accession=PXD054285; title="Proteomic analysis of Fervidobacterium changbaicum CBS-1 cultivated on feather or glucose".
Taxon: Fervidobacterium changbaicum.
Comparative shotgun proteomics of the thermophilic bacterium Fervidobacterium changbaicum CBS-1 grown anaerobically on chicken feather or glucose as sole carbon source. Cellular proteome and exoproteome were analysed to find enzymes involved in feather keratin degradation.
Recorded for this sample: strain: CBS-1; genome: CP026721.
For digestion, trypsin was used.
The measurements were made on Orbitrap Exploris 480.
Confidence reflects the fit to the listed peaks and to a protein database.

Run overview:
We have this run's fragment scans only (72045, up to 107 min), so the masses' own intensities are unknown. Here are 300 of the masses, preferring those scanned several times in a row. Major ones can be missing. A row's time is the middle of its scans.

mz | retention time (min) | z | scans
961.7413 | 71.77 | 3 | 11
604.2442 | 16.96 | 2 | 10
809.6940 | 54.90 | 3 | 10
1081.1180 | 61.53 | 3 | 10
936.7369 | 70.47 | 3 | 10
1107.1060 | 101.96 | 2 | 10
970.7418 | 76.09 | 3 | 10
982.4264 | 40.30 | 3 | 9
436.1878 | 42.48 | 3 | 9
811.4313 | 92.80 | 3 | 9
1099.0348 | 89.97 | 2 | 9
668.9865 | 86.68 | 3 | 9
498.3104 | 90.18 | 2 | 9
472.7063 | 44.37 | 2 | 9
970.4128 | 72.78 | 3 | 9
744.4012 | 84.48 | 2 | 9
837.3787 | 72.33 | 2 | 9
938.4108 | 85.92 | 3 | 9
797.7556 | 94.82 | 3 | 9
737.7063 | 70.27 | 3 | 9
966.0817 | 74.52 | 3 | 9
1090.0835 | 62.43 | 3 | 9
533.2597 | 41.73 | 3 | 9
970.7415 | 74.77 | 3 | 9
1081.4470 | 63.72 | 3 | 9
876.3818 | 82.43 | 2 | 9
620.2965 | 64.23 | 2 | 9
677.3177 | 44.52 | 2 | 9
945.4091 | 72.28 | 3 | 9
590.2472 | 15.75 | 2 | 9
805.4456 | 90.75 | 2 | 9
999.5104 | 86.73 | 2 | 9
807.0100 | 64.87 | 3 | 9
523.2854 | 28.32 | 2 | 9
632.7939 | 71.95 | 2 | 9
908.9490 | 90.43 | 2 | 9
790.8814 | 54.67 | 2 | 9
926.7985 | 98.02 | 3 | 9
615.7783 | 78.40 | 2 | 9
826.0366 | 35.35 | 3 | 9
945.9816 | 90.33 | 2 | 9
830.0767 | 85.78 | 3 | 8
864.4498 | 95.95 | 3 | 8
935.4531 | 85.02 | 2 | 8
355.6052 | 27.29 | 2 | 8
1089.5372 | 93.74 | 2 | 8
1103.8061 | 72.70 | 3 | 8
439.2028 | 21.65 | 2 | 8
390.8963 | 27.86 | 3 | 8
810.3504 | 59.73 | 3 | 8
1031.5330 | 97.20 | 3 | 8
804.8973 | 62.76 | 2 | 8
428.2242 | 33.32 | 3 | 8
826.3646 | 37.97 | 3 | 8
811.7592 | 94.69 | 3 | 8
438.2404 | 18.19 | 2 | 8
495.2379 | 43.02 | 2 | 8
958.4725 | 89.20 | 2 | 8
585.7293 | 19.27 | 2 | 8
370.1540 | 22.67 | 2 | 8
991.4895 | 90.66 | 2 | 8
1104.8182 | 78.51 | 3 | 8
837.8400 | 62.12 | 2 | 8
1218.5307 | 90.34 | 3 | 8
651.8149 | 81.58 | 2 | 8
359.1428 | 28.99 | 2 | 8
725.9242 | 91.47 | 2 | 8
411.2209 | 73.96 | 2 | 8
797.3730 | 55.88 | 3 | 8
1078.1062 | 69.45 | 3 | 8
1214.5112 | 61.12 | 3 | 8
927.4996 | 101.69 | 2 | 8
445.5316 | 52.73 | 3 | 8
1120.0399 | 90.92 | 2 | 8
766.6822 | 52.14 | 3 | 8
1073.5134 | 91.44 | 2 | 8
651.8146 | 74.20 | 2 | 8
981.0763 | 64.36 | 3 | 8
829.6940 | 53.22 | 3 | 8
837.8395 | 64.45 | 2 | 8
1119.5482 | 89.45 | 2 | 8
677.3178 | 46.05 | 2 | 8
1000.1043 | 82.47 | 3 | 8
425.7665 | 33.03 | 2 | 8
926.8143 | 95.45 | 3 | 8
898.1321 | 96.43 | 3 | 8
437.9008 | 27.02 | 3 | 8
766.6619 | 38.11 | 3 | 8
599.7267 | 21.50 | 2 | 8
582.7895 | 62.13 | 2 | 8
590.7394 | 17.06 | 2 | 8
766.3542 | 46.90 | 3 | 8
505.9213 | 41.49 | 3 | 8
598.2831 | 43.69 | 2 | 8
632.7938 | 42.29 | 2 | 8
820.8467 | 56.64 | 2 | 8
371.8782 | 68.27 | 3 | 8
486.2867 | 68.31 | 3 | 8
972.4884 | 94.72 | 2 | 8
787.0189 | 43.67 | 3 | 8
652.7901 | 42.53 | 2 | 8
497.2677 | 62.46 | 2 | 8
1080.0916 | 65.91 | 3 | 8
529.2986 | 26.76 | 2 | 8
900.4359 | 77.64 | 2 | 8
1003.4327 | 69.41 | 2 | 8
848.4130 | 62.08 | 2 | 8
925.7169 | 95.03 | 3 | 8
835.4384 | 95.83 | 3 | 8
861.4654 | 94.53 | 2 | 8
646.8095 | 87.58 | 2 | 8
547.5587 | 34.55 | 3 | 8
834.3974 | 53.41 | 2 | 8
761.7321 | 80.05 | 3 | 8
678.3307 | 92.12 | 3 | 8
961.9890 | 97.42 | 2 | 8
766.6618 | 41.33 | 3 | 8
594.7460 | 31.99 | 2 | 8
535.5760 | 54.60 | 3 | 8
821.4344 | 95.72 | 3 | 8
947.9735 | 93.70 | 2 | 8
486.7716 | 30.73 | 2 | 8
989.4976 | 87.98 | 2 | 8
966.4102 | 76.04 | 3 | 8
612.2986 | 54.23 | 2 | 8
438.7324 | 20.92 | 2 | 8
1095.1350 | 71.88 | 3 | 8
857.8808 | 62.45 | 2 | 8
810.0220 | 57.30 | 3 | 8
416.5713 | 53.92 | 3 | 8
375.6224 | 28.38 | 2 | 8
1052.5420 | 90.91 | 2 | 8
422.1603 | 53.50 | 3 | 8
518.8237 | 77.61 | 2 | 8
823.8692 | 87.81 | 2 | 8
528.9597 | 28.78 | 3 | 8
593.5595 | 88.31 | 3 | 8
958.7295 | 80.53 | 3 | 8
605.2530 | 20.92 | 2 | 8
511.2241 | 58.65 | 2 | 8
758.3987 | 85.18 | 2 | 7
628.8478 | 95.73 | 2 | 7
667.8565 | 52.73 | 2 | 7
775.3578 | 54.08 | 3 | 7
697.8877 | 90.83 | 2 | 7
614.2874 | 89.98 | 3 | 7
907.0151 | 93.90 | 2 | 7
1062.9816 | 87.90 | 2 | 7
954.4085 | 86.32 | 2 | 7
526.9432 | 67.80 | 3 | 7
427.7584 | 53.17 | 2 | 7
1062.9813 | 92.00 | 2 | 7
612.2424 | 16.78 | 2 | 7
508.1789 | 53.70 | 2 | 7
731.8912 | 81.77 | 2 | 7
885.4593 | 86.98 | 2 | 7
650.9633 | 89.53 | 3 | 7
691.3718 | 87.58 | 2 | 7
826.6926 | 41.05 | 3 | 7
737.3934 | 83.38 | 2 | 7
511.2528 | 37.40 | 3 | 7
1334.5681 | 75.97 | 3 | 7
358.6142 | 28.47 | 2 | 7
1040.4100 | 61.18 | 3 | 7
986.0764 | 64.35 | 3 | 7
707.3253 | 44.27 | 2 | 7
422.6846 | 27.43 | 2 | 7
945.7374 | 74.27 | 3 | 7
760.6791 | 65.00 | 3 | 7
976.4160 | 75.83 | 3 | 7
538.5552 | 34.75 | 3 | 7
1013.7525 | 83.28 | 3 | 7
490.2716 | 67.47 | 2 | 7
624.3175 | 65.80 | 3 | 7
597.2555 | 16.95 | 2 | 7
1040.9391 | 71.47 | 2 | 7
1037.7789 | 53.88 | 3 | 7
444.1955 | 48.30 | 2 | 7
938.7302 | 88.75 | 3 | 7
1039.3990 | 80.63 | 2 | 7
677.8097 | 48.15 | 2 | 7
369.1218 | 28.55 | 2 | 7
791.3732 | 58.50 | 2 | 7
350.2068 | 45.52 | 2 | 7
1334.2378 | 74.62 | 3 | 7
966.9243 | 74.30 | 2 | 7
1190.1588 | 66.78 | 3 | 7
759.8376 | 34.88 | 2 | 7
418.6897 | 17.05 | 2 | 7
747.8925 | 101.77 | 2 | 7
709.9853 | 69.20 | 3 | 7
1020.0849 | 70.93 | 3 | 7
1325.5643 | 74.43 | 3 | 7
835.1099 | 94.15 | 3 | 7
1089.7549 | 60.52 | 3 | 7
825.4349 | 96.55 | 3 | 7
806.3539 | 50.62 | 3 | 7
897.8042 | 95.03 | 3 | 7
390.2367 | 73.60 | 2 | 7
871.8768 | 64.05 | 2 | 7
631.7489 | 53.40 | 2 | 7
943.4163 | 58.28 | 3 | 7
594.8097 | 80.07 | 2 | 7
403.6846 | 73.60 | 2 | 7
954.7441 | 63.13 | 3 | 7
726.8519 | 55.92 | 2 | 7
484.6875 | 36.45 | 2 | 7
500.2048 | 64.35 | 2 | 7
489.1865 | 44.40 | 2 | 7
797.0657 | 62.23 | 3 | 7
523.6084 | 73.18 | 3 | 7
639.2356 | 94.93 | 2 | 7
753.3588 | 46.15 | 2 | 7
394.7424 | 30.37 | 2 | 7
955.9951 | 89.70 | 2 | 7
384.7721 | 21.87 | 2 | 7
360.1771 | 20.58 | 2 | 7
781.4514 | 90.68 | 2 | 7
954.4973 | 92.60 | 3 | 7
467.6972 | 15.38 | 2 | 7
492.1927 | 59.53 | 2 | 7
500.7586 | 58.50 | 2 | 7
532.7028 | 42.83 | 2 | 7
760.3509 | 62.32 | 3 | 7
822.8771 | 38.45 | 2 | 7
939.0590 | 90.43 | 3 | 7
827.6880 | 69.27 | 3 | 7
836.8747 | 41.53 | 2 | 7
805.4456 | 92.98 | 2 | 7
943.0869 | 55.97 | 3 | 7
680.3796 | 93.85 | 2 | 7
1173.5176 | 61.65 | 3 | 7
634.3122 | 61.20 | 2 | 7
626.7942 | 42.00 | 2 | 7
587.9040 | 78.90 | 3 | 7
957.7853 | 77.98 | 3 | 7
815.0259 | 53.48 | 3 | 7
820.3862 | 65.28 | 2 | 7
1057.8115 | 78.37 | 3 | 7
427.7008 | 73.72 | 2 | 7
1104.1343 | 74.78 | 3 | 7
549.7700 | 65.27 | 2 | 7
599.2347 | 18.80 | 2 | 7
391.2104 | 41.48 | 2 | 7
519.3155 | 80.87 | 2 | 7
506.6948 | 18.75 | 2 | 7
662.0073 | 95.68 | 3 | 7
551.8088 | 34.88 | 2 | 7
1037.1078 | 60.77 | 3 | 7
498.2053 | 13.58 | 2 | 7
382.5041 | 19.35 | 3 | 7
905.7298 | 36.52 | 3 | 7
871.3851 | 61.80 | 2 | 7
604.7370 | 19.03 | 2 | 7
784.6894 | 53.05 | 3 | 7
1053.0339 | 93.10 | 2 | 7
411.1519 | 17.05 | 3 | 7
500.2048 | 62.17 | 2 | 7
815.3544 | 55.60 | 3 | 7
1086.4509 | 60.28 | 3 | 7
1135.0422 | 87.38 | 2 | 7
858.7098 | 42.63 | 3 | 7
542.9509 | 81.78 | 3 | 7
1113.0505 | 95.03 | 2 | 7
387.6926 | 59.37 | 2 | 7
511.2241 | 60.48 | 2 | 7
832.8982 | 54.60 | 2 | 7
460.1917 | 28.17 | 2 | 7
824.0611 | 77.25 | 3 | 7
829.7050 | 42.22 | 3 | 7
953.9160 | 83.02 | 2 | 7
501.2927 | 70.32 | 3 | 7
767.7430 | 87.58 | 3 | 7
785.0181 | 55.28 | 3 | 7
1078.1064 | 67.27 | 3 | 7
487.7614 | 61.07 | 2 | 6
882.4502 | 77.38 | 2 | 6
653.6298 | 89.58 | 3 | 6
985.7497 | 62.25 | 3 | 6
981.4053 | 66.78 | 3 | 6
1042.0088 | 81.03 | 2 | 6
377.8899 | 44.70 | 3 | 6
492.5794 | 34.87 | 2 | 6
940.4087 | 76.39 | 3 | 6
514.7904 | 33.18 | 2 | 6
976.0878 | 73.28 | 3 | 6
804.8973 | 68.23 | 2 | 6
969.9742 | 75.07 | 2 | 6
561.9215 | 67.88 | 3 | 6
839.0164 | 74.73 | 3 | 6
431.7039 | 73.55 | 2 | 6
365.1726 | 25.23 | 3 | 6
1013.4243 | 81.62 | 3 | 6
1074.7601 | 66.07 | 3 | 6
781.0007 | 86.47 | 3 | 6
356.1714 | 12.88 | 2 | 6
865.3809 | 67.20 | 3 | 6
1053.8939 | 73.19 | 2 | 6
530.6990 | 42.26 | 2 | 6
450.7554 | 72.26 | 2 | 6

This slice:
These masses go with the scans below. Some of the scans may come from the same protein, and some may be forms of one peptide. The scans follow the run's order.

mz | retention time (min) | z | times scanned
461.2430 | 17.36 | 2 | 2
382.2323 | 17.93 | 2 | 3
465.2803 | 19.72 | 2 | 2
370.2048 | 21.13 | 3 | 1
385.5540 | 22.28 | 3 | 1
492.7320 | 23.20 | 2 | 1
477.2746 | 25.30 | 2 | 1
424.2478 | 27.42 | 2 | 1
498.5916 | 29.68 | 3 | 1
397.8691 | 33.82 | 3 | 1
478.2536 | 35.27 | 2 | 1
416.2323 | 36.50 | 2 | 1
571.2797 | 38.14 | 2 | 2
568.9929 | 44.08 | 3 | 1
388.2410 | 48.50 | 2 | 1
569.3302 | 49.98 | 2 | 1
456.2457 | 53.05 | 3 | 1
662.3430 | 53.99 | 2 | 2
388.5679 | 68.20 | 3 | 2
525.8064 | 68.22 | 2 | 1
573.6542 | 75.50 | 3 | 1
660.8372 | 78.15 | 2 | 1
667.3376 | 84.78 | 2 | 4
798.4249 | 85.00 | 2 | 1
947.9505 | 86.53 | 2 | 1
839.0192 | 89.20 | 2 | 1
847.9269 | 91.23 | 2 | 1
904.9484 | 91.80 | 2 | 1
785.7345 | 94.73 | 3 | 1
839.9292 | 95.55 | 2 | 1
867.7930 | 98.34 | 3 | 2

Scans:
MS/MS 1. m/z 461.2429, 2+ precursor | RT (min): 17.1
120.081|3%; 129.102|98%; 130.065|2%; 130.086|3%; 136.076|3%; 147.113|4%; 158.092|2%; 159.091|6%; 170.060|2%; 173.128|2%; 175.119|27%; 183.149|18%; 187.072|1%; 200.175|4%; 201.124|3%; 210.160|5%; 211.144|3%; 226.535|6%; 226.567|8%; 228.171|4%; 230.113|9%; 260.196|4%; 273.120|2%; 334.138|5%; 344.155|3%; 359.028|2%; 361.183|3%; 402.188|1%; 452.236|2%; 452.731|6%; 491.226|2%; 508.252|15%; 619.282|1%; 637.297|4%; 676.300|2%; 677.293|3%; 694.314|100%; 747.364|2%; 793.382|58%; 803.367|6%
Fragment ions:
- 175.119: y1 +R
- 361.183: y3 +AD
- 508.252: y4 +F
- 637.297: y5 +E
- 694.314: y6 +G
- 793.382: y7 +V
- 228.171: b2 +KV
- 747.364: b7
- 158.092: y1-NH3
- 273.120: y2-NH3
- 344.155: y3-NH3
- 491.226: y4-NH3
- 619.282: y5-H2O
- 676.300: y6-H2O
- 677.293: y6-NH3
- 210.160: b2-H2O
- 211.144: b2-NH3
- 200.175: a2
- 452.236: precursor-H2O^2
- 452.731: precursor-NH3^2
- 187.072: internal GE
- 334.138: internal GEF
- 120.081: imm F
Top hit: KVGEFADR
Estimated confidence: near certain
Alternatives: -
Source protein: Aspartate carbamoyltransferase (pyrB, A0ABX5QUT0)

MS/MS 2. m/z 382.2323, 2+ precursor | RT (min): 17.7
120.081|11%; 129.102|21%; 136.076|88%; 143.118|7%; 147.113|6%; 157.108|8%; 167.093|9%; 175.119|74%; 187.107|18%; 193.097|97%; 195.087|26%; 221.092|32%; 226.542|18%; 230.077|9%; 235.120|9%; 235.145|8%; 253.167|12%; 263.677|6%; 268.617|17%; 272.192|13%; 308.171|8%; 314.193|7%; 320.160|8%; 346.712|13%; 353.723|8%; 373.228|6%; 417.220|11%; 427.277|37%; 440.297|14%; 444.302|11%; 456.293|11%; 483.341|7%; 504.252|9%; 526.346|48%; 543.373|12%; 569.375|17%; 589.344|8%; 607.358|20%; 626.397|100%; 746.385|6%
Fragment ions:
- 187.107: y2 +PA
- 456.293: y4 +LR
- 569.375: y5 +I
- 626.397: y6 +G
- 195.087: b2 +HG
- 308.171: b3 +I
- 167.093: a2
- 373.228: precursor-H2O^2
- 440.297: internal GILR
Top hit: HGILRPA
Estimated confidence: very likely
Alternatives: -
Source protein: Aspartate carbamoyltransferase (pyrB, A0ABX5QUT0)

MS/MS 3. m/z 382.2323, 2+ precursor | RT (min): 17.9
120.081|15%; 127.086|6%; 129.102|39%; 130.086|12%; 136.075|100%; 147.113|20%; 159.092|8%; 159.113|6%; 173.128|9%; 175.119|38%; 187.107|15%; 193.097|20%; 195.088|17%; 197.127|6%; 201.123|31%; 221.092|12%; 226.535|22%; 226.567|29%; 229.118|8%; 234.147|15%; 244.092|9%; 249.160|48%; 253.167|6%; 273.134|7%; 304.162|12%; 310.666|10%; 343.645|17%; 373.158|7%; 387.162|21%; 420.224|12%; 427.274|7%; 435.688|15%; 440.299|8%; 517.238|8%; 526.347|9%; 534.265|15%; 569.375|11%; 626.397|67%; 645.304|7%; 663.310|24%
Same neutral mass and time as scan 2, whose b2, y2, y5 and y6 are here too. So this is probably the same peptide, although on its own this scan gives no match.
Fragment ions: none
Top hit: unidentified

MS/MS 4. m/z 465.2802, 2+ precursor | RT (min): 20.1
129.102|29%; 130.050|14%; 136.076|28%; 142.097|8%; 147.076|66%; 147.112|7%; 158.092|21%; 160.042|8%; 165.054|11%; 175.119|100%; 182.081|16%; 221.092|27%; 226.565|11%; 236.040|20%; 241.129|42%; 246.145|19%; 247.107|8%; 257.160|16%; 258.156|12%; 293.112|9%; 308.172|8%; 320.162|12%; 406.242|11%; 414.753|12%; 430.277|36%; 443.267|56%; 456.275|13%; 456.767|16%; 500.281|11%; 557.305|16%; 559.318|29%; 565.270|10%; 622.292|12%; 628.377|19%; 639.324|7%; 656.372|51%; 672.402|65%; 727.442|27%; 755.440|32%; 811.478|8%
Fragment ions:
- 175.119: y1 +R
- 430.277: y4 +GVV
- 559.318: y5 +E
- 672.402: y6 +L
- 414.753: y7^2 +R
- 258.156: b2 +TR
- 500.281: b4 +LE
- 557.305: b5 +G
- 656.372: b6 +V
- 755.440: b7 +V
- 158.092: y1-NH3
- 257.160: y2-NH3
- 811.478: y7-NH3
- 406.242: y7-NH3^2
- 241.129: b2-NH3
- 628.377: a6
- 727.442: a7
- 456.275: precursor-H2O^2
- 456.767: precursor-NH3^2
Top hit: TRLEGVVR
Estimated confidence: near certain
Alternatives: -
Source protein: Aspartate carbamoyltransferase (pyrB, A0ABX5QUT0)

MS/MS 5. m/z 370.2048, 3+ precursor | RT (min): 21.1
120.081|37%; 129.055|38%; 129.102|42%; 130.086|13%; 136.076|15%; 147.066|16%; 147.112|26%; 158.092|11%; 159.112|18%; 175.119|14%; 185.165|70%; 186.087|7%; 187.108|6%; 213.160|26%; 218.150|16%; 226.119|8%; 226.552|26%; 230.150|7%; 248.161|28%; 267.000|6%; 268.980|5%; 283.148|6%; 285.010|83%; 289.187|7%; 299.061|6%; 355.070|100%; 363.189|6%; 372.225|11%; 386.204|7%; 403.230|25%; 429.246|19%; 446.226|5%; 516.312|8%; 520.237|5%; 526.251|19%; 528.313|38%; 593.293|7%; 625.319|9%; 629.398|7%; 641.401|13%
Fragment ions:
- 147.112: y1 +K
- 218.150: y2 +A
- 289.187: y3 +A
- 403.230: y4 +N
- 516.312: y5 +I
- 230.150: b2 +TK
- 446.226: b4 +ES
- 593.293: b5 +F
- 129.102: y1-H2O
- 130.086: y1-NH3
- 386.204: y4-NH3
- 120.081: imm F
Top hit: TKESFINAAK
Estimated confidence: near certain
Alternatives: -
Source protein: Aspartate carbamoyltransferase (pyrB, A0ABX5QUT0)

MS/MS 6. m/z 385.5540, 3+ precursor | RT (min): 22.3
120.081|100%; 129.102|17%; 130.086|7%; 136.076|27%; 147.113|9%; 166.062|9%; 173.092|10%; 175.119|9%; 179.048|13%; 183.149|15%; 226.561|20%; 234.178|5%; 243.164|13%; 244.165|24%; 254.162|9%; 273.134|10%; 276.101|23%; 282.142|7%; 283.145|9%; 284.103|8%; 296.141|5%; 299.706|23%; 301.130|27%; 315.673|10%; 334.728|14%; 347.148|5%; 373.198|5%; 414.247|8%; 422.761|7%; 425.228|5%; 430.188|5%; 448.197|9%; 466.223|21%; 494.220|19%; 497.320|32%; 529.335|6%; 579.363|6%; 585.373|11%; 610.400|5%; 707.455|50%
Fragment ions:
- 147.113: y1 +K
- 244.165: y2 +P
- 497.320: y4 +PR
- 610.400: y5 +L
- 707.455: y6 +P
- 422.761: y7^2 +H
- 448.197: b3 +FYH
- 129.102: y1-H2O
- 130.086: y1-NH3
- 414.247: y7-NH3^2
- 430.188: b3-H2O
- 283.145: a2
- 254.162: internal PR
- 273.134: internal YH-CO
- 301.130: internal YH
- 120.081: imm F
- 136.076: imm Y
Top hit: FYHPLPRPK
Estimated confidence: near certain
Alternatives: -
Source protein: Aspartate carbamoyltransferase (pyrB, A0ABX5QUT0)

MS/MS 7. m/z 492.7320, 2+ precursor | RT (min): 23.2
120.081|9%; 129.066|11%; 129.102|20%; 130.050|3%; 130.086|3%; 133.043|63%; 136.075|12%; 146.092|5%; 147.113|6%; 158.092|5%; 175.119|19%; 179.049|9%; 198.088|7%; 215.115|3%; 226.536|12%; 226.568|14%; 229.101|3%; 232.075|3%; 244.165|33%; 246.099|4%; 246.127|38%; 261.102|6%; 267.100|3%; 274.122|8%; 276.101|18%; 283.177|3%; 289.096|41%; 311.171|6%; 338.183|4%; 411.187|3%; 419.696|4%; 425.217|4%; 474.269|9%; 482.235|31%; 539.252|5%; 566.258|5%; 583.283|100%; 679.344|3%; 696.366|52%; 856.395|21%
Fragment ions:
- 175.119: y1 +R
- 338.183: y2 +Y
- 425.217: y3 +S
- 482.235: y4 +G
- 583.283: y5 +T
- 696.366: y6 +I
- 856.395: y7 +C(+57.02)
- 129.066: b2 +GA
- 289.096: b3 +C(+57.02)
- 158.092: y1-NH3
- 566.258: y5-NH3
- 679.344: y6-NH3
- 419.696: y7-H2O^2
- 261.102: a3
- 232.075: internal AC(+57.02)
- 246.127: internal C(+57.02)I-CO
- 274.122: internal C(+57.02)I
- 133.043: imm C(cam)
- 136.075: imm Y
Top hit: GAC(+57.02)ITGSYR
Estimated confidence: near certain
Alternatives: -
Source protein: Uncharacterized protein (CBS1_08515, A0ABX5QTA2)

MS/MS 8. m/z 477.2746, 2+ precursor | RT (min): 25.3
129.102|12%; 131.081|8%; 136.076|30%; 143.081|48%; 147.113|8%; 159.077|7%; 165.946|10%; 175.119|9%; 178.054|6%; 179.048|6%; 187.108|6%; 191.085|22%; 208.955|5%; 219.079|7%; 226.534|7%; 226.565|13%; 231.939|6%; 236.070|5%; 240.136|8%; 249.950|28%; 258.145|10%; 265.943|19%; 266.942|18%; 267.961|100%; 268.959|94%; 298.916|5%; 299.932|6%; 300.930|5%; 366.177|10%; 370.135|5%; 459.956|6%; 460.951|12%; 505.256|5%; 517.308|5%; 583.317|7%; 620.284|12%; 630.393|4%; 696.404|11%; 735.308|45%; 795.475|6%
Fragment ions:
- 147.113: y1 +K
- 583.317: y5
- 696.404: y6 +I
- 795.475: y7 +V
- 159.077: b2 +GT
- 258.145: b3 +V
- 129.102: y1-H2O
- 240.136: b3-H2O
- 131.081: a2
Top hit: GTVIDHIAK
Estimated confidence: likely
Alternatives: -
Source protein: Aspartate carbamoyltransferase (pyrB, A0ABX5QUT0), if the peptide is right

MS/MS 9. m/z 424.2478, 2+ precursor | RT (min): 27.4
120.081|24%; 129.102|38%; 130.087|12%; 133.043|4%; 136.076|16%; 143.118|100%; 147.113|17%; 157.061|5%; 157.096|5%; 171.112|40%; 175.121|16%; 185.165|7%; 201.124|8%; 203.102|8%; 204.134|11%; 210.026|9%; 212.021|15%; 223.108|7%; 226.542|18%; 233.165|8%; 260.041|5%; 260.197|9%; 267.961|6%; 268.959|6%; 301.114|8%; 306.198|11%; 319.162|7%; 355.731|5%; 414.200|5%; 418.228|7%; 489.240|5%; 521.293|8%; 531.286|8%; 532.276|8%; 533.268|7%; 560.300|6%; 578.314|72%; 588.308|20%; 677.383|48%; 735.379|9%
Fragment ions:
- 147.113: y1 +K
- 260.197: y2 +I
- 521.293: y5 +SSS
- 578.314: y6 +G
- 677.383: y7 +V
- 171.112: b2 +GL
- 129.102: y1-H2O
- 130.087: y1-NH3
- 560.300: y6-H2O
- 143.118: a2
- 157.096: internal VG
- 201.124: internal SI
Top hit: GLVGSSSIK
Estimated confidence: near certain
Alternatives: -
Source protein: Uncharacterized protein (CBS1_08515, A0ABX5QTA2)

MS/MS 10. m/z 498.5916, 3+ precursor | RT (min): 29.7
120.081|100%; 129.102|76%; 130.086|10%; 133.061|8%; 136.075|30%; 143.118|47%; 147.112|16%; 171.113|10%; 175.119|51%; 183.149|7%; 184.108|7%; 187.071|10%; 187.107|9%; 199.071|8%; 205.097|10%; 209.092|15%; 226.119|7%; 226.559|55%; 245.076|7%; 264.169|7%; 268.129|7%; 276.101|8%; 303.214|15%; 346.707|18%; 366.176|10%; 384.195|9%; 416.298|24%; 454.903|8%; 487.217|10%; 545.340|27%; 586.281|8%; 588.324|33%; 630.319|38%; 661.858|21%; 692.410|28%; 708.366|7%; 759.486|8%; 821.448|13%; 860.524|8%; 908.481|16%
Fragment ions:
- 175.119: y1 +R
- 303.214: y2 +K
- 416.298: y3 +I
- 545.340: y4 +E
- 692.410: y5 +F
- 346.707: y5^2
- 821.448: y6 +E
- 908.481: y7 +S
- 487.217: b4
- 586.281: b5 +V
- 264.169: y4-H2O^2
- 226.119: b2-NH3
- 187.107: internal VS
- 245.076: internal ED
- 120.081: imm F
Top hit: NKEDVSEFEIKR
Estimated confidence: near certain
Alternatives: -
Source protein: Aspartate carbamoyltransferase (pyrB, A0ABX5QUT0)

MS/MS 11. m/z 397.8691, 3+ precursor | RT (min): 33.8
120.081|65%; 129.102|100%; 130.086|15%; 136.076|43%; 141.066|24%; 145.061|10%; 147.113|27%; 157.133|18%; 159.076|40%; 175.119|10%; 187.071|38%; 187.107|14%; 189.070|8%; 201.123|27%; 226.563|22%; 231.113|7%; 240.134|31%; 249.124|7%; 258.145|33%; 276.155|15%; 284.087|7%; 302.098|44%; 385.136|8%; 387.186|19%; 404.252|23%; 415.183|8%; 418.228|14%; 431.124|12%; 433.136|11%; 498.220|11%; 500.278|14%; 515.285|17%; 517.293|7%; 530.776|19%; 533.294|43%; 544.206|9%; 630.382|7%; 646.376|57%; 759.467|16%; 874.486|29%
Fragment ions:
- 147.113: y1 +K
- 276.155: y2 +E
- 404.252: y3 +K
- 533.294: y4 +E
- 646.376: y5 +L
- 759.467: y6 +I
- 874.486: y7 +D
- 530.776: y9^2 +GE
- 189.070: b2 +MG
- 433.136: b4 +ED
- 129.102: y1-H2O
- 130.086: y1-NH3
- 258.145: y2-H2O
- 515.285: y4-H2O
- 284.087: internal GED-H2O
- 302.098: internal GED
- 387.186: internal EKE
- 415.183: internal GEDI
Top hit: MGEDILEKEK
Estimated confidence: near certain
Alternatives: -
Source protein: Aspartate carbamoyltransferase (pyrB, A0ABX5QUT0)

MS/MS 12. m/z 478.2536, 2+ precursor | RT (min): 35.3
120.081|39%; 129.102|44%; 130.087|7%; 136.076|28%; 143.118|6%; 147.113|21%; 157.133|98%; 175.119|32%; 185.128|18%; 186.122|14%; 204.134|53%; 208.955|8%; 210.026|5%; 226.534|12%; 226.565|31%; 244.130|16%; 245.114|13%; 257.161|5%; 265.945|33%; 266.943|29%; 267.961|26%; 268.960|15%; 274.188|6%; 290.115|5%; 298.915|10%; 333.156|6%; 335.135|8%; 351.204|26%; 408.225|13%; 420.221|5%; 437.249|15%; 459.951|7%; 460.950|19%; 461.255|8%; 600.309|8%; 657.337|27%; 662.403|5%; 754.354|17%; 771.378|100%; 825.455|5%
Fragment ions:
- 175.119: y1 +R
- 274.188: y2 +V
- 437.249: y3 +Y
- 600.309: y4 +Y
- 657.337: y5 +G
- 771.378: y6 +N
- 185.128: b2 +AI
- 257.161: y2-NH3
- 420.221: y3-NH3
- 754.354: y6-NH3
- 157.133: a2
- 335.135: internal NGY
- 136.076: imm Y
Top hit: AINGYYVR
Estimated confidence: near certain
Alternatives: -
Source protein: Aspartate carbamoyltransferase (pyrB, A0ABX5QUT0)

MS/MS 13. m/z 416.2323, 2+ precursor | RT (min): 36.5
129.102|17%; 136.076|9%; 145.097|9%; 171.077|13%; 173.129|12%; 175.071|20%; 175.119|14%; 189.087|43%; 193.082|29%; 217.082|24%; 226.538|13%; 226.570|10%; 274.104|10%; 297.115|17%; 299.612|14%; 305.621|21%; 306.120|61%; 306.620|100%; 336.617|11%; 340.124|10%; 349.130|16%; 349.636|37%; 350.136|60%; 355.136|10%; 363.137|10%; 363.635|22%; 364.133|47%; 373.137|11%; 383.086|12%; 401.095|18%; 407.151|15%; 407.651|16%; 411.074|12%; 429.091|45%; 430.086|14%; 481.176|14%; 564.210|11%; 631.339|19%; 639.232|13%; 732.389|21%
Fragment ions:
- 175.119: y1 +R
- 631.339: y5
- 732.389: y6 +T
- 173.129: a2
Top hit: VTDDILR
Estimated confidence: toss-up
Alternatives: -
Source protein: Uncharacterized protein (CBS1_08515, A0ABX5QTA2), if the peptide is right

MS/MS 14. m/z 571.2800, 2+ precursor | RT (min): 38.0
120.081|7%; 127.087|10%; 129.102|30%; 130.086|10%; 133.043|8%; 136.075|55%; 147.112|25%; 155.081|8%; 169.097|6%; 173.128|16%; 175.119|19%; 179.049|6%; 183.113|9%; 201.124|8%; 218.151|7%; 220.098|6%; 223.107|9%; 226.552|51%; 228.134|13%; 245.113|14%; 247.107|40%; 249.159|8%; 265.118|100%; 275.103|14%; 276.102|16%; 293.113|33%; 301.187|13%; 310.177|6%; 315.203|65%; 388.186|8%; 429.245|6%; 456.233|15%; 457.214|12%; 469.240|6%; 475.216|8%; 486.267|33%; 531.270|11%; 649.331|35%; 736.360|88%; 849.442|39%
Fragment ions:
- 147.112: y1 +K
- 218.151: y2 +A
- 315.203: y3 +P
- 429.245: y4 +N
- 486.267: y5 +G
- 649.331: y6 +Y
- 736.360: y7 +S
- 849.442: y8 +L
- 293.113: b2 +EY
- 129.102: y1-H2O
- 130.086: y1-NH3
- 201.124: y2-NH3
- 469.240: y5-NH3
- 275.103: b2-H2O
- 388.186: b3-H2O
- 475.216: b4-H2O
- 265.118: a2
- 169.097: internal PA
- 136.075: imm Y
Top hit: EYLSYGNPAK
Estimated confidence: near certain
Alternatives: -
Source protein: Aspartate carbamoyltransferase (pyrB, A0ABX5QUT0)

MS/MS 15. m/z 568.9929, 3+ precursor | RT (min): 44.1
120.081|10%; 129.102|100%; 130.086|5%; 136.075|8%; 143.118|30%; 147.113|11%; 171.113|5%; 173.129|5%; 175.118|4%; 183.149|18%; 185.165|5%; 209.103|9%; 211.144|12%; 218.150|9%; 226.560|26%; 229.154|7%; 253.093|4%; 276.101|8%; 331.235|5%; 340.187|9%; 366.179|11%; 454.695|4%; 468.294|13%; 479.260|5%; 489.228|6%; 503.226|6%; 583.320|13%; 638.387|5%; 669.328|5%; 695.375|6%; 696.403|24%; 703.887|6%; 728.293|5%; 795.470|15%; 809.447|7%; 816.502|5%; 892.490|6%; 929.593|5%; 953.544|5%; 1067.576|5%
Fragment ions:
- 147.113: y1 +K
- 218.150: y2 +A
- 331.235: y3 +I
- 468.294: y4 +H
- 583.320: y5 +D
- 696.403: y6 +I
- 795.470: y7 +V
- 953.544: y9 +GT
- 1067.576: y10 +N
- 703.887: y13^2 +PIE
- 171.113: b2 +GI
- 638.387: b6
- 809.447: b8 +NG
- 129.102: y1-H2O
- 130.086: y1-NH3
- 340.187: y6-NH3^2
- 695.375: y13-NH3^2
- 892.490: b9-H2O
- 143.118: a2
- 183.149: internal PI-CO
- 211.144: internal PI
- 253.093: internal DH
- 366.179: internal IDH
- 479.260: internal IDHI
Top hit: GIKPIENGTVIDHIAK
Estimated confidence: near certain
Alternatives: -
Source protein: Aspartate carbamoyltransferase (pyrB, A0ABX5QUT0)

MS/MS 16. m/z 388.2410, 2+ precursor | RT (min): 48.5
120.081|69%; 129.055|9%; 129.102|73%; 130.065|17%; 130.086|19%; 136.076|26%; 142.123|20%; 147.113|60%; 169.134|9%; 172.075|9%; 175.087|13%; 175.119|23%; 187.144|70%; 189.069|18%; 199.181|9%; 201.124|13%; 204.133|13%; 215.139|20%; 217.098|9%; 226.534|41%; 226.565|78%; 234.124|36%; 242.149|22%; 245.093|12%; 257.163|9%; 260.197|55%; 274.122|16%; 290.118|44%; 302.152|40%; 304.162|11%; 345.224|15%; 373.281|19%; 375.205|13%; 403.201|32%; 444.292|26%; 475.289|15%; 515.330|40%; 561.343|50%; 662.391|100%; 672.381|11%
Fragment ions:
- 147.113: y1 +K
- 260.197: y2 +L
- 373.281: y3 +L
- 561.343: y5 +GM
- 662.391: y6 +T
- 215.139: b2 +IT
- 403.201: b4 +GM
- 129.102: y1-H2O
- 130.086: y1-NH3
- 187.144: a2
- 375.205: a4
- 290.118: internal TGM
- 302.152: internal GML
Top hit: ITGMLLK
Estimated confidence: near certain
Alternatives: -
Source protein: Uncharacterized protein (CBS1_08515, A0ABX5QTA2)

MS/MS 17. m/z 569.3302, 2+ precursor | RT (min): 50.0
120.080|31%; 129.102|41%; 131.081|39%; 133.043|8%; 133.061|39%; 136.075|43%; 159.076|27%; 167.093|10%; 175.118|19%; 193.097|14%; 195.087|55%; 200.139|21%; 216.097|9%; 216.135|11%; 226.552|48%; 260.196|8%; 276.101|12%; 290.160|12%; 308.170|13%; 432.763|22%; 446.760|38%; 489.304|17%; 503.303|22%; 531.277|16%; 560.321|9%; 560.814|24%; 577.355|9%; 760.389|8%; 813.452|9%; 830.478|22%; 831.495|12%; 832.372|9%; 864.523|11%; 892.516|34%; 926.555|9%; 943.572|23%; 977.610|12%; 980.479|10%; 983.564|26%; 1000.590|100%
Compared with scan 2, this peptide measures about 374.20 Da heavier. Recurring here: scan 2's b2 and b3. Moved by the same mass: that scan's y4 to 830.478 (y7 here), y5 to 943.572 (y8 here), y6 to 1000.590 (y9 here).
Fragment ions:
- 133.061: y1 +N
- 830.478: y7
- 943.572: y8 +I
- 1000.590: y9 +G
- 195.087: b2 +HG
- 308.170: b3 +I
- 577.355: b5 +LR
- 892.516: b8 +PAF
- 446.760: b8^2
- 503.303: b9^2 +I
- 813.452: y7-NH3
- 983.564: y9-NH3
- 290.160: b3-H2O
- 167.093: a2
- 864.523: a8
- 560.321: precursor-H2O^2
- 560.814: precursor-NH3^2
- 120.080: imm F
Top hit: HGILRPAFIN
Estimated confidence: near certain
Alternatives: -
Source protein: Aspartate carbamoyltransferase (pyrB, A0ABX5QUT0)

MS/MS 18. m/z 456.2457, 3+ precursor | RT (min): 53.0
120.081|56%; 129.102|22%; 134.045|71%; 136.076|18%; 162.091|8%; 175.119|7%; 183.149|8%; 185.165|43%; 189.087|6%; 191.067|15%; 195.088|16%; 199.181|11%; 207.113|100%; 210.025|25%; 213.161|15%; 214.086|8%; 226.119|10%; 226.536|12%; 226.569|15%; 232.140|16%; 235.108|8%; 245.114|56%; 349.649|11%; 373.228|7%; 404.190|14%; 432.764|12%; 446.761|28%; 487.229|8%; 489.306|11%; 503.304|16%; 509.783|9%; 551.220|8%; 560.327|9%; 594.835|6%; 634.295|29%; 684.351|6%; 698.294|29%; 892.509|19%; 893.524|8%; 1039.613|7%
Relative to scan 17, this peptide measures about 229.07 Da heavier. Shared peaks include that scan's b2, b8, b8^2 and b9^2.
Fragment ions:
- 134.045: y1 +D
- 191.067: y2 +G
- 195.088: b2 +HG
- 373.228: b7^2
- 892.509: b8 +F
- 446.761: b8^2
- 503.304: b9^2 +I
- 560.327: b10^2 +N
- 120.081: imm F
Top hit: HGILRPAFINGGD
Estimated confidence: near certain
Alternatives: -
Source protein: Aspartate carbamoyltransferase (pyrB, A0ABX5QUT0)

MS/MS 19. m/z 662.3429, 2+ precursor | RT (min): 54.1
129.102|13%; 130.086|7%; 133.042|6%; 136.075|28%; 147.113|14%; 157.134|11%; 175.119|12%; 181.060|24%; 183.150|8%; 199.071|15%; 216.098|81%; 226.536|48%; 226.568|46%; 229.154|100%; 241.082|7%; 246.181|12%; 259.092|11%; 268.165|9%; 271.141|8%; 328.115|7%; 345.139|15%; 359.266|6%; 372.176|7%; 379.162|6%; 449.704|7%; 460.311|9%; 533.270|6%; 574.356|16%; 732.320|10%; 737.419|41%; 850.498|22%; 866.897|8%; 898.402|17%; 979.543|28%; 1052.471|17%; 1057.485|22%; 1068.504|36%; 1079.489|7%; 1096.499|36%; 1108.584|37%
Fragment ions:
- 147.113: y1 +K
- 246.181: y2 +V
- 359.266: y3 +I
- 460.311: y4 +T
- 574.356: y5 +N
- 737.419: y6 +Y
- 850.498: y7 +I
- 979.543: y8 +E
- 1108.584: y9 +E
- 216.098: b2 +SQ
- 345.139: b3 +E
- 129.102: y1-H2O
- 130.086: y1-NH3
- 229.154: y2-NH3
- 199.071: b2-NH3
- 328.115: b3-NH3
- 732.320: b6-H2O
- 241.082: internal EE-H2O
- 259.092: internal EE
- 372.176: internal EEI
- 379.162: internal YNT
- 136.075: imm Y
Top hit: SQEEIYNTIVK
Estimated confidence: near certain
Alternatives: -
Source protein: Aspartate carbamoyltransferase (pyrB, A0ABX5QUT0)

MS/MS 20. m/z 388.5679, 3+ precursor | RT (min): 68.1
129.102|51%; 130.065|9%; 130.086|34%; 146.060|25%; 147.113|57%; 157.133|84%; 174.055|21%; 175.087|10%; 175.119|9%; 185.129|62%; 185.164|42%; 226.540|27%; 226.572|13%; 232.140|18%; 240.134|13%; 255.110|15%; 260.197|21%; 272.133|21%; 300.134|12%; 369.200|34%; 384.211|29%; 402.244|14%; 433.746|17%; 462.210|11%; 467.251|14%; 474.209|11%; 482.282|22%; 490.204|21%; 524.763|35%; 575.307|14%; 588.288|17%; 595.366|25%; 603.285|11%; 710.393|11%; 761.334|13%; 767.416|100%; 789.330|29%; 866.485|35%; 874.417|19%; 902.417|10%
Fragment ions:
- 175.119: y1 +R
- 232.140: y2 +G
- 369.200: y3 +H
- 482.282: y4 +L
- 595.366: y5 +L
- 710.393: y6 +D
- 767.416: y7 +G
- 384.211: y7^2
- 866.485: y8 +V
- 433.746: y8^2
- 185.129: b2 +IA
- 157.133: a2
Top hit: IALVGDLLHGR
Estimated confidence: near certain
Alternatives: -
Source protein: Aspartate carbamoyltransferase (pyrB, A0ABX5QUT0)

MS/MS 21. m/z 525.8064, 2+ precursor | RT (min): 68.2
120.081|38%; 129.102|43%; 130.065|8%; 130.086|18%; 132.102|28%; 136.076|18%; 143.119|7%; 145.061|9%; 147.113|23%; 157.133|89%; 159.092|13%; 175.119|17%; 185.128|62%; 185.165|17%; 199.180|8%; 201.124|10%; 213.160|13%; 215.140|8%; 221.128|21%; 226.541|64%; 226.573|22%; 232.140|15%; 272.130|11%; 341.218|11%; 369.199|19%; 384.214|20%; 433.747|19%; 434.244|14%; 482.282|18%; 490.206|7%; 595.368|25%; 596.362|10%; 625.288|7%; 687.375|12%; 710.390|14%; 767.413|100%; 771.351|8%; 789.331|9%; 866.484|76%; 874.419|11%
Relative to scan 20, this peptide measures about 113.08 Da lighter. Shared peaks include that scan's y3, y4, y5, y6, y7, y7^2, y8 and y8^2.
Fragment ions:
- 175.119: y1 +R
- 232.140: y2 +G
- 369.199: y3 +H
- 482.282: y4 +L
- 595.368: y5 +L
- 710.390: y6 +D
- 767.413: y7 +G
- 384.214: y7^2
- 866.484: y8 +V
- 433.747: y8^2
- 185.128: b2 +AL
- 341.218: b4 +VG
- 157.133: a2
- 185.165: internal LV-CO
- 213.160: internal LV
Top hit: ALVGDLLHGR
Estimated confidence: near certain
Alternatives: -
Source protein: Aspartate carbamoyltransferase (pyrB, A0ABX5QUT0)

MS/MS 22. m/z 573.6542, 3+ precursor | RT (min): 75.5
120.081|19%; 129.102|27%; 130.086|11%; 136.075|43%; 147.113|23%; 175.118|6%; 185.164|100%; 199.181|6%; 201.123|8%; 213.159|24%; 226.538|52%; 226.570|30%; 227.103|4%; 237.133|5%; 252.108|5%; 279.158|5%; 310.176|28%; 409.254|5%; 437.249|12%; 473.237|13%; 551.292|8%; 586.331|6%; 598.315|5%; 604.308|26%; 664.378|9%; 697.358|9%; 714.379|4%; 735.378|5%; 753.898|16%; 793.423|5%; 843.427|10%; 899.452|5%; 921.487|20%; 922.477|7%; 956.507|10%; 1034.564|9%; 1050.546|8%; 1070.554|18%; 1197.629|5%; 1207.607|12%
Fragment ions:
- 147.113: y1 +K
- 310.176: y2 +Y
- 473.237: y3 +Y
- 586.331: y4 +L
- 714.379: y5 +Q
- 843.427: y6 +E
- 956.507: y7 +I
- 1070.554: y8 +N
- 1207.607: y9 +H
- 604.308: y9^2
- 697.358: y11^2 +SV
- 753.898: y12^2 +L
- 213.159: b2 +VI
- 129.102: y1-H2O
- 130.086: y1-NH3
- 185.164: a2
- 201.123: internal LS
- 237.133: internal VH
- 252.108: internal HN
- 437.249: internal LSVH
- 136.075: imm Y
Top hit: VILSVHNIEQLYYK
Estimated confidence: near certain
Alternatives: -
Source protein: Uncharacterized protein (CBS1_08515, A0ABX5QTA2)

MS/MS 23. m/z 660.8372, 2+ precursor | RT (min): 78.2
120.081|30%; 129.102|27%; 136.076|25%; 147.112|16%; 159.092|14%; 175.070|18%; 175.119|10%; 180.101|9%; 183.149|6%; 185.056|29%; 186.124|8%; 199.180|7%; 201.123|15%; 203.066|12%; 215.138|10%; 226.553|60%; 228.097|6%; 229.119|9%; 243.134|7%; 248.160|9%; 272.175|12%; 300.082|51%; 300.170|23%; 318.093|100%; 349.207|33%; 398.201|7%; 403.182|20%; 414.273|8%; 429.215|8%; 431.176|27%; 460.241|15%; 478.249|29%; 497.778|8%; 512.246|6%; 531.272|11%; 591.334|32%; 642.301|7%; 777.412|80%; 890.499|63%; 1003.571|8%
Fragment ions:
- 147.112: y1 +K
- 248.160: y2 +T
- 349.207: y3 +T
- 478.249: y4 +E
- 591.334: y5 +I
- 777.412: y6 +W
- 890.499: y7 +I
- 1003.571: y8 +I
- 203.066: b2 +DS
- 318.093: b3 +D
- 431.176: b4 +I
- 129.102: y1-H2O
- 460.241: y4-H2O
- 185.056: b2-H2O
- 300.082: b3-H2O
- 175.070: a2
- 403.182: a4
- 201.123: internal DI-CO
- 215.138: internal IE-CO
- 229.119: internal DI
- 243.134: internal IE
- 272.175: internal IW-CO
- 300.170: internal IW
- 429.215: internal WIE
- 159.092: imm W
Top hit: DSDIIWIETTK
Estimated confidence: near certain
Alternatives: -
Source protein: Uncharacterized protein (CBS1_08515, A0ABX5QTA2)

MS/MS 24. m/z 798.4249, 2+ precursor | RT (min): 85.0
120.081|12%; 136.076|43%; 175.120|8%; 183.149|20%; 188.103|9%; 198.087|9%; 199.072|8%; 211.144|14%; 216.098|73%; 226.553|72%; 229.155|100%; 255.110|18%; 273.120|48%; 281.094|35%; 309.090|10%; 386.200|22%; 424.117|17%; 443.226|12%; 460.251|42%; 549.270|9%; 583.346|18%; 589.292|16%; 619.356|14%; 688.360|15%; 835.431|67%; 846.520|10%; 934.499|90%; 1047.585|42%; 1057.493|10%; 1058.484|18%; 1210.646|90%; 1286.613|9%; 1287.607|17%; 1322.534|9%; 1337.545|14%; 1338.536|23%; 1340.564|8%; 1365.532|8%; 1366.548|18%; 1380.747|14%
Fragment ions:
- 175.120: y1 +R
- 460.251: y4 +PST
- 589.292: y5 +E
- 688.360: y6 +V
- 835.431: y7 +F
- 934.499: y8 +V
- 1047.585: y9 +I
- 1210.646: y10 +Y
- 1380.747: y12 +GI
- 216.098: b2 +NT
- 273.120: b3 +G
- 386.200: b4 +I
- 549.270: b5 +Y
- 443.226: y4-NH3
- 198.087: b2-H2O
- 199.072: b2-NH3
- 255.110: b3-H2O
- 188.103: a2
- 120.081: imm F
- 136.076: imm Y
Top hit: NTGIYIVFVEPSTR
Estimated confidence: near certain
Alternatives: -
Source protein: Aspartate carbamoyltransferase (pyrB, A0ABX5QUT0)

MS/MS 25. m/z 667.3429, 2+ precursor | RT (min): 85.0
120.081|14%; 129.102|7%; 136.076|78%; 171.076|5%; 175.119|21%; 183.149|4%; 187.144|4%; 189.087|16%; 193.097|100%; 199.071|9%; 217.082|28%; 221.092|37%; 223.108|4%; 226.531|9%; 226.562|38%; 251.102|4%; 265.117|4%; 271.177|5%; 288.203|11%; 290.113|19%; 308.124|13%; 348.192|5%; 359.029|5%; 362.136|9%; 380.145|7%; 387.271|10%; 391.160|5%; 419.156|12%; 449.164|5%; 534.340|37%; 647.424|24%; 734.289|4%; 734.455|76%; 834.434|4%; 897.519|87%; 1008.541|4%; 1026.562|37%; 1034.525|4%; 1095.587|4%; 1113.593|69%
Fragment ions:
- 175.119: y1 +R
- 288.203: y2 +L
- 387.271: y3 +V
- 534.340: y4 +F
- 647.424: y5 +I
- 734.455: y6 +S
- 897.519: y7 +Y
- 1026.562: y8 +E
- 1113.593: y9 +S
- 221.092: b2 +GY
- 308.124: b3 +S
- 271.177: y2-NH3
- 1008.541: y8-H2O
- 1095.587: y9-H2O
- 290.113: b3-H2O
- 419.156: b4-H2O
- 193.097: a2
- 189.087: internal SE-CO
- 199.071: internal SE-H2O
- 217.082: internal SE
- 223.108: internal YS-CO
- 251.102: internal YS
- 348.192: internal SIF
- 362.136: internal YSE-H2O
- 380.145: internal YSE
- 120.081: imm F
- 136.076: imm Y
Top hit: GYSEYSIFVLR
Estimated confidence: near certain
Alternatives: -
Source protein: Aspartate carbamoyltransferase (pyrB, A0ABX5QUT0)

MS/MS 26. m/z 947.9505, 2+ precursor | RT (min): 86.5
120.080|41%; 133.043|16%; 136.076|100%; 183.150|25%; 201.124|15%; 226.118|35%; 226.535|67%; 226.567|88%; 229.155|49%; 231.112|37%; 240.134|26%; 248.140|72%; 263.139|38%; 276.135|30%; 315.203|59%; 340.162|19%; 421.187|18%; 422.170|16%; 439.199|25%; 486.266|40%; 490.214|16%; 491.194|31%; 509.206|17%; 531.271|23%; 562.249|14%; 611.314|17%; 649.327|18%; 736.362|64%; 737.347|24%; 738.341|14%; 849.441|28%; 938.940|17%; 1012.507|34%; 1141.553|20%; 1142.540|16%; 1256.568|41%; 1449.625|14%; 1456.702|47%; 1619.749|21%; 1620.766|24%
Against scan 14, the neutral mass is about 753.34 Da heavier. The peaks in common include that scan's y3, y5, y6, y7 and y8.
Fragment ions:
- 315.203: y3 +PAK
- 486.266: y5 +GN
- 649.327: y6 +Y
- 736.362: y7 +S
- 849.441: y8 +L
- 1012.507: y9 +Y
- 1141.553: y10 +E
- 1256.568: y11 +D
- 1456.702: y13 +SL
- 1619.749: y14 +Y
- 276.135: b2 +QF
- 439.199: b3 +Y
- 201.124: y2-NH3
- 421.187: b3-H2O
- 422.170: b3-NH3
- 509.206: b4-NH3
- 1449.625: b12-NH3
- 248.140: a2
- 938.940: precursor-H2O^2
- 340.162: internal GNPA
- 120.080: imm F
- 136.076: imm Y
- 1620.766: y14 isotope
Top hit: QFYSLDEYLSYGNPAK
Estimated confidence: near certain
Alternatives: -
Source protein: Aspartate carbamoyltransferase (pyrB, A0ABX5QUT0)

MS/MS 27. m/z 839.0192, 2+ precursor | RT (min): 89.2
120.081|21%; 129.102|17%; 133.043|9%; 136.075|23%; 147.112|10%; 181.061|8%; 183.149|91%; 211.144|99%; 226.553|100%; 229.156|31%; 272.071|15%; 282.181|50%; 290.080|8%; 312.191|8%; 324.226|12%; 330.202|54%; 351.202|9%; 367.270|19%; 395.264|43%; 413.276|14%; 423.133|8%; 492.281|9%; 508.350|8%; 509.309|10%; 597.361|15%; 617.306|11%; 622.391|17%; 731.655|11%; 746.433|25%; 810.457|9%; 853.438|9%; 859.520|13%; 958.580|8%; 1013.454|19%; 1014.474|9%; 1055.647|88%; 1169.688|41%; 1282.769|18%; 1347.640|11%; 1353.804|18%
Fragment ions:
- 147.112: y1 +K
- 746.433: y8
- 859.520: y9 +I
- 958.580: y10 +V
- 1055.647: y11 +P
- 1169.688: y12 +N
- 1282.769: y13 +L
- 1353.804: y14 +A
- 211.144: b2 +IP
- 324.226: b3 +I
- 395.264: b4 +A
- 508.350: b5 +L
- 622.391: b6 +N
- 129.102: y1-H2O
- 229.156: y2-NH3
- 183.149: a2
- 367.270: a4
- 282.181: internal PIA
- 509.309: internal PIALN
Top hit: IPIALNPVISSGGVLVK
Estimated confidence: near certain
Alternatives: -
Source protein: Uncharacterized protein (CBS1_08515, A0ABX5QTA2)

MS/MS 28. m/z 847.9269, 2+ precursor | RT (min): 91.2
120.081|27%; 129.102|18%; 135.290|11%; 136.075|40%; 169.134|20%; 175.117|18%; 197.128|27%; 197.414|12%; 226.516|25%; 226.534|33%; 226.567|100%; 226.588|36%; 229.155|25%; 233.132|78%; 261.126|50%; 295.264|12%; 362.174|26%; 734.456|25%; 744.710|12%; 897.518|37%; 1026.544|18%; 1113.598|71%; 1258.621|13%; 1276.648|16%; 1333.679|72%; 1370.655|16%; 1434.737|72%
Against scan 25, the neutral mass is about 361.17 Da heavier. Shared peaks include that scan's y1, y6, y7, y8 and y9.
Fragment ions:
- 175.117: y1 +R
- 734.456: y6
- 897.518: y7 +Y
- 1026.544: y8 +E
- 1113.598: y9 +S
- 1276.648: y10 +Y
- 1333.679: y11 +G
- 1434.737: y12 +T
- 261.126: b2 +M(+15.99)L
- 362.174: b3 +T
- 197.128: b2-CH4SO
- 233.132: a2
- 120.081: imm F
- 136.075: imm Y
Top hit: M(+15.99)LTGYSEYSIFVLR
Estimated confidence: near certain
Alternatives: -
Source protein: Aspartate carbamoyltransferase (pyrB, A0ABX5QUT0)

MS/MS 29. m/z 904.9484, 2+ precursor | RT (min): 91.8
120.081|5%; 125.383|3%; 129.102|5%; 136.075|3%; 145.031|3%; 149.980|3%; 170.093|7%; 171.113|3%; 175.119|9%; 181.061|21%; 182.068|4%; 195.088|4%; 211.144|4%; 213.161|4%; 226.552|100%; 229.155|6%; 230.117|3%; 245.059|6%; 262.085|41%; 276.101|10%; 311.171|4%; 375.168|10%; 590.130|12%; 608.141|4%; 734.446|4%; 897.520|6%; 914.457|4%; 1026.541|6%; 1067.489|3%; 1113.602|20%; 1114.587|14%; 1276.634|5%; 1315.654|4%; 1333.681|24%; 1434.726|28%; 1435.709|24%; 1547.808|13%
Against scan 28, this peptide measures about 114.04 Da heavier. Recurring here: scan 28's y1, y6, y7, y9, y11 and y12. Moved by the same mass: that scan's b2 to 375.168 (b3 here).
Fragment ions:
- 175.119: y1 +R
- 734.446: y6
- 897.520: y7 +Y
- 1113.602: y9 +SE
- 1333.681: y11 +GY
- 1434.726: y12 +T
- 1547.808: y13 +L
- 262.085: b2 +NM(+15.99)
- 375.168: b3 +L
- 1315.654: y11-H2O
- 245.059: b2-NH3
- 311.171: b3-CH4SO
- 213.161: internal VL
- 120.081: imm F
- 136.075: imm Y
Top hit: NM(+15.99)LTGYSEYSIFVLR
Estimated confidence: near certain
Alternatives: -
Source protein: Aspartate carbamoyltransferase (pyrB, A0ABX5QUT0)

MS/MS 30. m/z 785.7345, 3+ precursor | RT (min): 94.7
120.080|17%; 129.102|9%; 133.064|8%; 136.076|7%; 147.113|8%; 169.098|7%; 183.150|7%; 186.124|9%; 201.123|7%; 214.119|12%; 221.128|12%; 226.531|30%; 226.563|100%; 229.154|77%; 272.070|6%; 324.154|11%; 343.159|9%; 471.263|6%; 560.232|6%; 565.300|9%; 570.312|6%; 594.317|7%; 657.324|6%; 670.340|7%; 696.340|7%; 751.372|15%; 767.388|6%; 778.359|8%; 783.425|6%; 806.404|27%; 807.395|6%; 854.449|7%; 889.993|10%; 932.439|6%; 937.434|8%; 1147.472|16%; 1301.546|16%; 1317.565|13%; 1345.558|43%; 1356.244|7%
Fragment ions:
- 147.113: y1 +K
- 594.317: y5
- 806.404: y7 +PD
- 937.434: y8 +M
- 751.372: y13^2
- 214.119: b2 +NV
- 343.159: b3 +E
- 670.340: b6 +VDL
- 783.425: b7 +I
- 854.449: b8 +A
- 129.102: y1-H2O
- 186.124: a2
- 324.154: internal PPE
- 565.300: internal PPELQ
- 696.340: internal PPELQM
- 136.076: imm Y
Top hit: NVEVDLIAPPELQMPDGYVQK
Estimated confidence: very likely
Alternatives: -
Source protein: Aspartate carbamoyltransferase (pyrB, A0ABX5QUT0)

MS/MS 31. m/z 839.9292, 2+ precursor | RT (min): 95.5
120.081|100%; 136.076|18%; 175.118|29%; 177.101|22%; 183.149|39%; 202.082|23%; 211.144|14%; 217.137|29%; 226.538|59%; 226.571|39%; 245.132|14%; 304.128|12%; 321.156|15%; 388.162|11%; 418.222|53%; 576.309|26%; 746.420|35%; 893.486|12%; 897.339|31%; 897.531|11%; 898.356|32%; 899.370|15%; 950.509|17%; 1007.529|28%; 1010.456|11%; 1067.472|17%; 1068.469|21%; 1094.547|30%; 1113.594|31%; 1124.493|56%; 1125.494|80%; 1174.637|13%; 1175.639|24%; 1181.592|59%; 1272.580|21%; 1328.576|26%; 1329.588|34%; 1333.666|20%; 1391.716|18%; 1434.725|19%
Relative to scan 28, the neutral mass is about 16.00 Da lighter. The peaks in common include scan 28's y1, y7, y9, y11 and y12. Moved by the same mass: scan 28's b2 to 245.132.
Fragment ions:
- 175.118: y1 +R
- 897.531: y7
- 1113.594: y9 +SE
- 1333.666: y11 +GY
- 1434.725: y12 +T
- 245.132: b2 +ML
- 217.137: a2
- 120.081: imm F
- 136.076: imm Y
Top hit: MLTGYSEYSIFVLR
Estimated confidence: likely
Alternatives: -
Source protein: Aspartate carbamoyltransferase (pyrB, A0ABX5QUT0), if the peptide is right

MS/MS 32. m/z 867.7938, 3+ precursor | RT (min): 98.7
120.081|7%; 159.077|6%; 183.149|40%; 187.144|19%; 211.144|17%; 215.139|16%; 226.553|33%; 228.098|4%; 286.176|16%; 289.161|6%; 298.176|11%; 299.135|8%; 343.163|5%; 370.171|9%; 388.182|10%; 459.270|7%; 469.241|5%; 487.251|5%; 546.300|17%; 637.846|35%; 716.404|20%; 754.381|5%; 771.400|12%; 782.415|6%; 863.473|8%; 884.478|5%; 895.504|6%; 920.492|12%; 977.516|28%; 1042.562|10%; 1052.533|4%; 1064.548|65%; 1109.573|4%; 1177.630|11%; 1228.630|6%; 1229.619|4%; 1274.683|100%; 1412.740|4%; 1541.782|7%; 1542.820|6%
Fragment ions:
- 782.415: y6
- 895.504: y7 +L
- 1042.562: y8 +F
- 1412.740: y11 +EQL
- 1541.782: y12 +E
- 771.400: y12^2
- 1052.533: y17^2
- 215.139: b2 +TL
- 286.176: b3 +A
- 187.144: a2
- 120.081: imm F
Top hit: TLAVINDFSVEEQLFLYQSTKR
Estimated confidence: very likely
Alternatives: -
Source protein: Aspartate carbamoyltransferase (pyrB, A0ABX5QUT0)

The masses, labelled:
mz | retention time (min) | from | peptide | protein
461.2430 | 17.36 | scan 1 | KVGEFADR | pyrB
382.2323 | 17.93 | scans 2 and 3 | HGILRPA | pyrB
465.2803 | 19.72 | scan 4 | TRLEGVVR | pyrB
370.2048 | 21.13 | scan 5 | TKESFINAAK | pyrB
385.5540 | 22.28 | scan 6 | FYHPLPRPK | pyrB
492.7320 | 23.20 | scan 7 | GAC(+57.02)ITGSYR | Uncharacterized protein (A0ABX5QTA2)
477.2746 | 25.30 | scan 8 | GTVIDHIAK (uncertain) | pyrB, if the peptide is right
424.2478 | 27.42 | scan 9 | GLVGSSSIK | Uncharacterized protein (A0ABX5QTA2)
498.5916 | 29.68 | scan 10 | NKEDVSEFEIKR | pyrB
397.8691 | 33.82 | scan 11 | MGEDILEKEK | pyrB
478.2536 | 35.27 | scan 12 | AINGYYVR | pyrB
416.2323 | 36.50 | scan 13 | VTDDILR (uncertain) | Uncharacterized protein (A0ABX5QTA2), if the peptide is right
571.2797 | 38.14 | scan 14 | EYLSYGNPAK | pyrB
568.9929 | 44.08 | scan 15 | GIKPIENGTVIDHIAK | pyrB
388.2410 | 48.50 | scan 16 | ITGMLLK | Uncharacterized protein (A0ABX5QTA2)
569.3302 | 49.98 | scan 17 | HGILRPAFIN | pyrB
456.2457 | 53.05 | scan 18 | HGILRPAFINGGD | pyrB
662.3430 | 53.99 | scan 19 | SQEEIYNTIVK | pyrB
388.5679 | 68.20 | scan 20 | IALVGDLLHGR | pyrB
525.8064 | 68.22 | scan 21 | ALVGDLLHGR | pyrB
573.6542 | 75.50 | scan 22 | VILSVHNIEQLYYK | Uncharacterized protein (A0ABX5QTA2)
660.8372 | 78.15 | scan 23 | DSDIIWIETTK | Uncharacterized protein (A0ABX5QTA2)
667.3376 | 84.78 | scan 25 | GYSEYSIFVLR | pyrB
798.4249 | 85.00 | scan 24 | NTGIYIVFVEPSTR | pyrB
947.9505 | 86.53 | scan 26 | QFYSLDEYLSYGNPAK | pyrB
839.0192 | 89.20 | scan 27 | IPIALNPVISSGGVLVK | Uncharacterized protein (A0ABX5QTA2)
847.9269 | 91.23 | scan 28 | M(+15.99)LTGYSEYSIFVLR | pyrB
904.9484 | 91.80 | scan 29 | NM(+15.99)LTGYSEYSIFVLR | pyrB
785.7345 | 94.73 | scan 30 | NVEVDLIAPPELQMPDGYVQK | pyrB
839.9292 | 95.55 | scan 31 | MLTGYSEYSIFVLR (uncertain) | pyrB, if the peptide is right
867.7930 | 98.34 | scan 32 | TLAVINDFSVEEQLFLYQSTKR | pyrB

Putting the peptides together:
- Scans 1, 2, 4, 5, 6, 10, 11, 12, 14, 15, 17, 18, 19, 20, 21, 24, 25, 26, 28, 29, 30 and 32: 22 peptides of Aspartate carbamoyltransferase (pyrB, A0ABX5QUT0). These scans cover residues 8-29, 36-71, 99-121, 126-146, 175-185, 199-219, 229-244, 256-265, 287-295, 316-323, 371-386 and 389-399 of its 522 residues. Scans 8 and 31 may belong here too.
- Scans 7, 9, 16, 22, 23 and 27: 6 peptides of Uncharacterized protein (CBS1_08515, A0ABX5QTA2). These scans cover residues 30-38, 97-107, 124-137, 142-148, 208-216 and 277-293 of its 376 residues. Scan 13 may belong here too.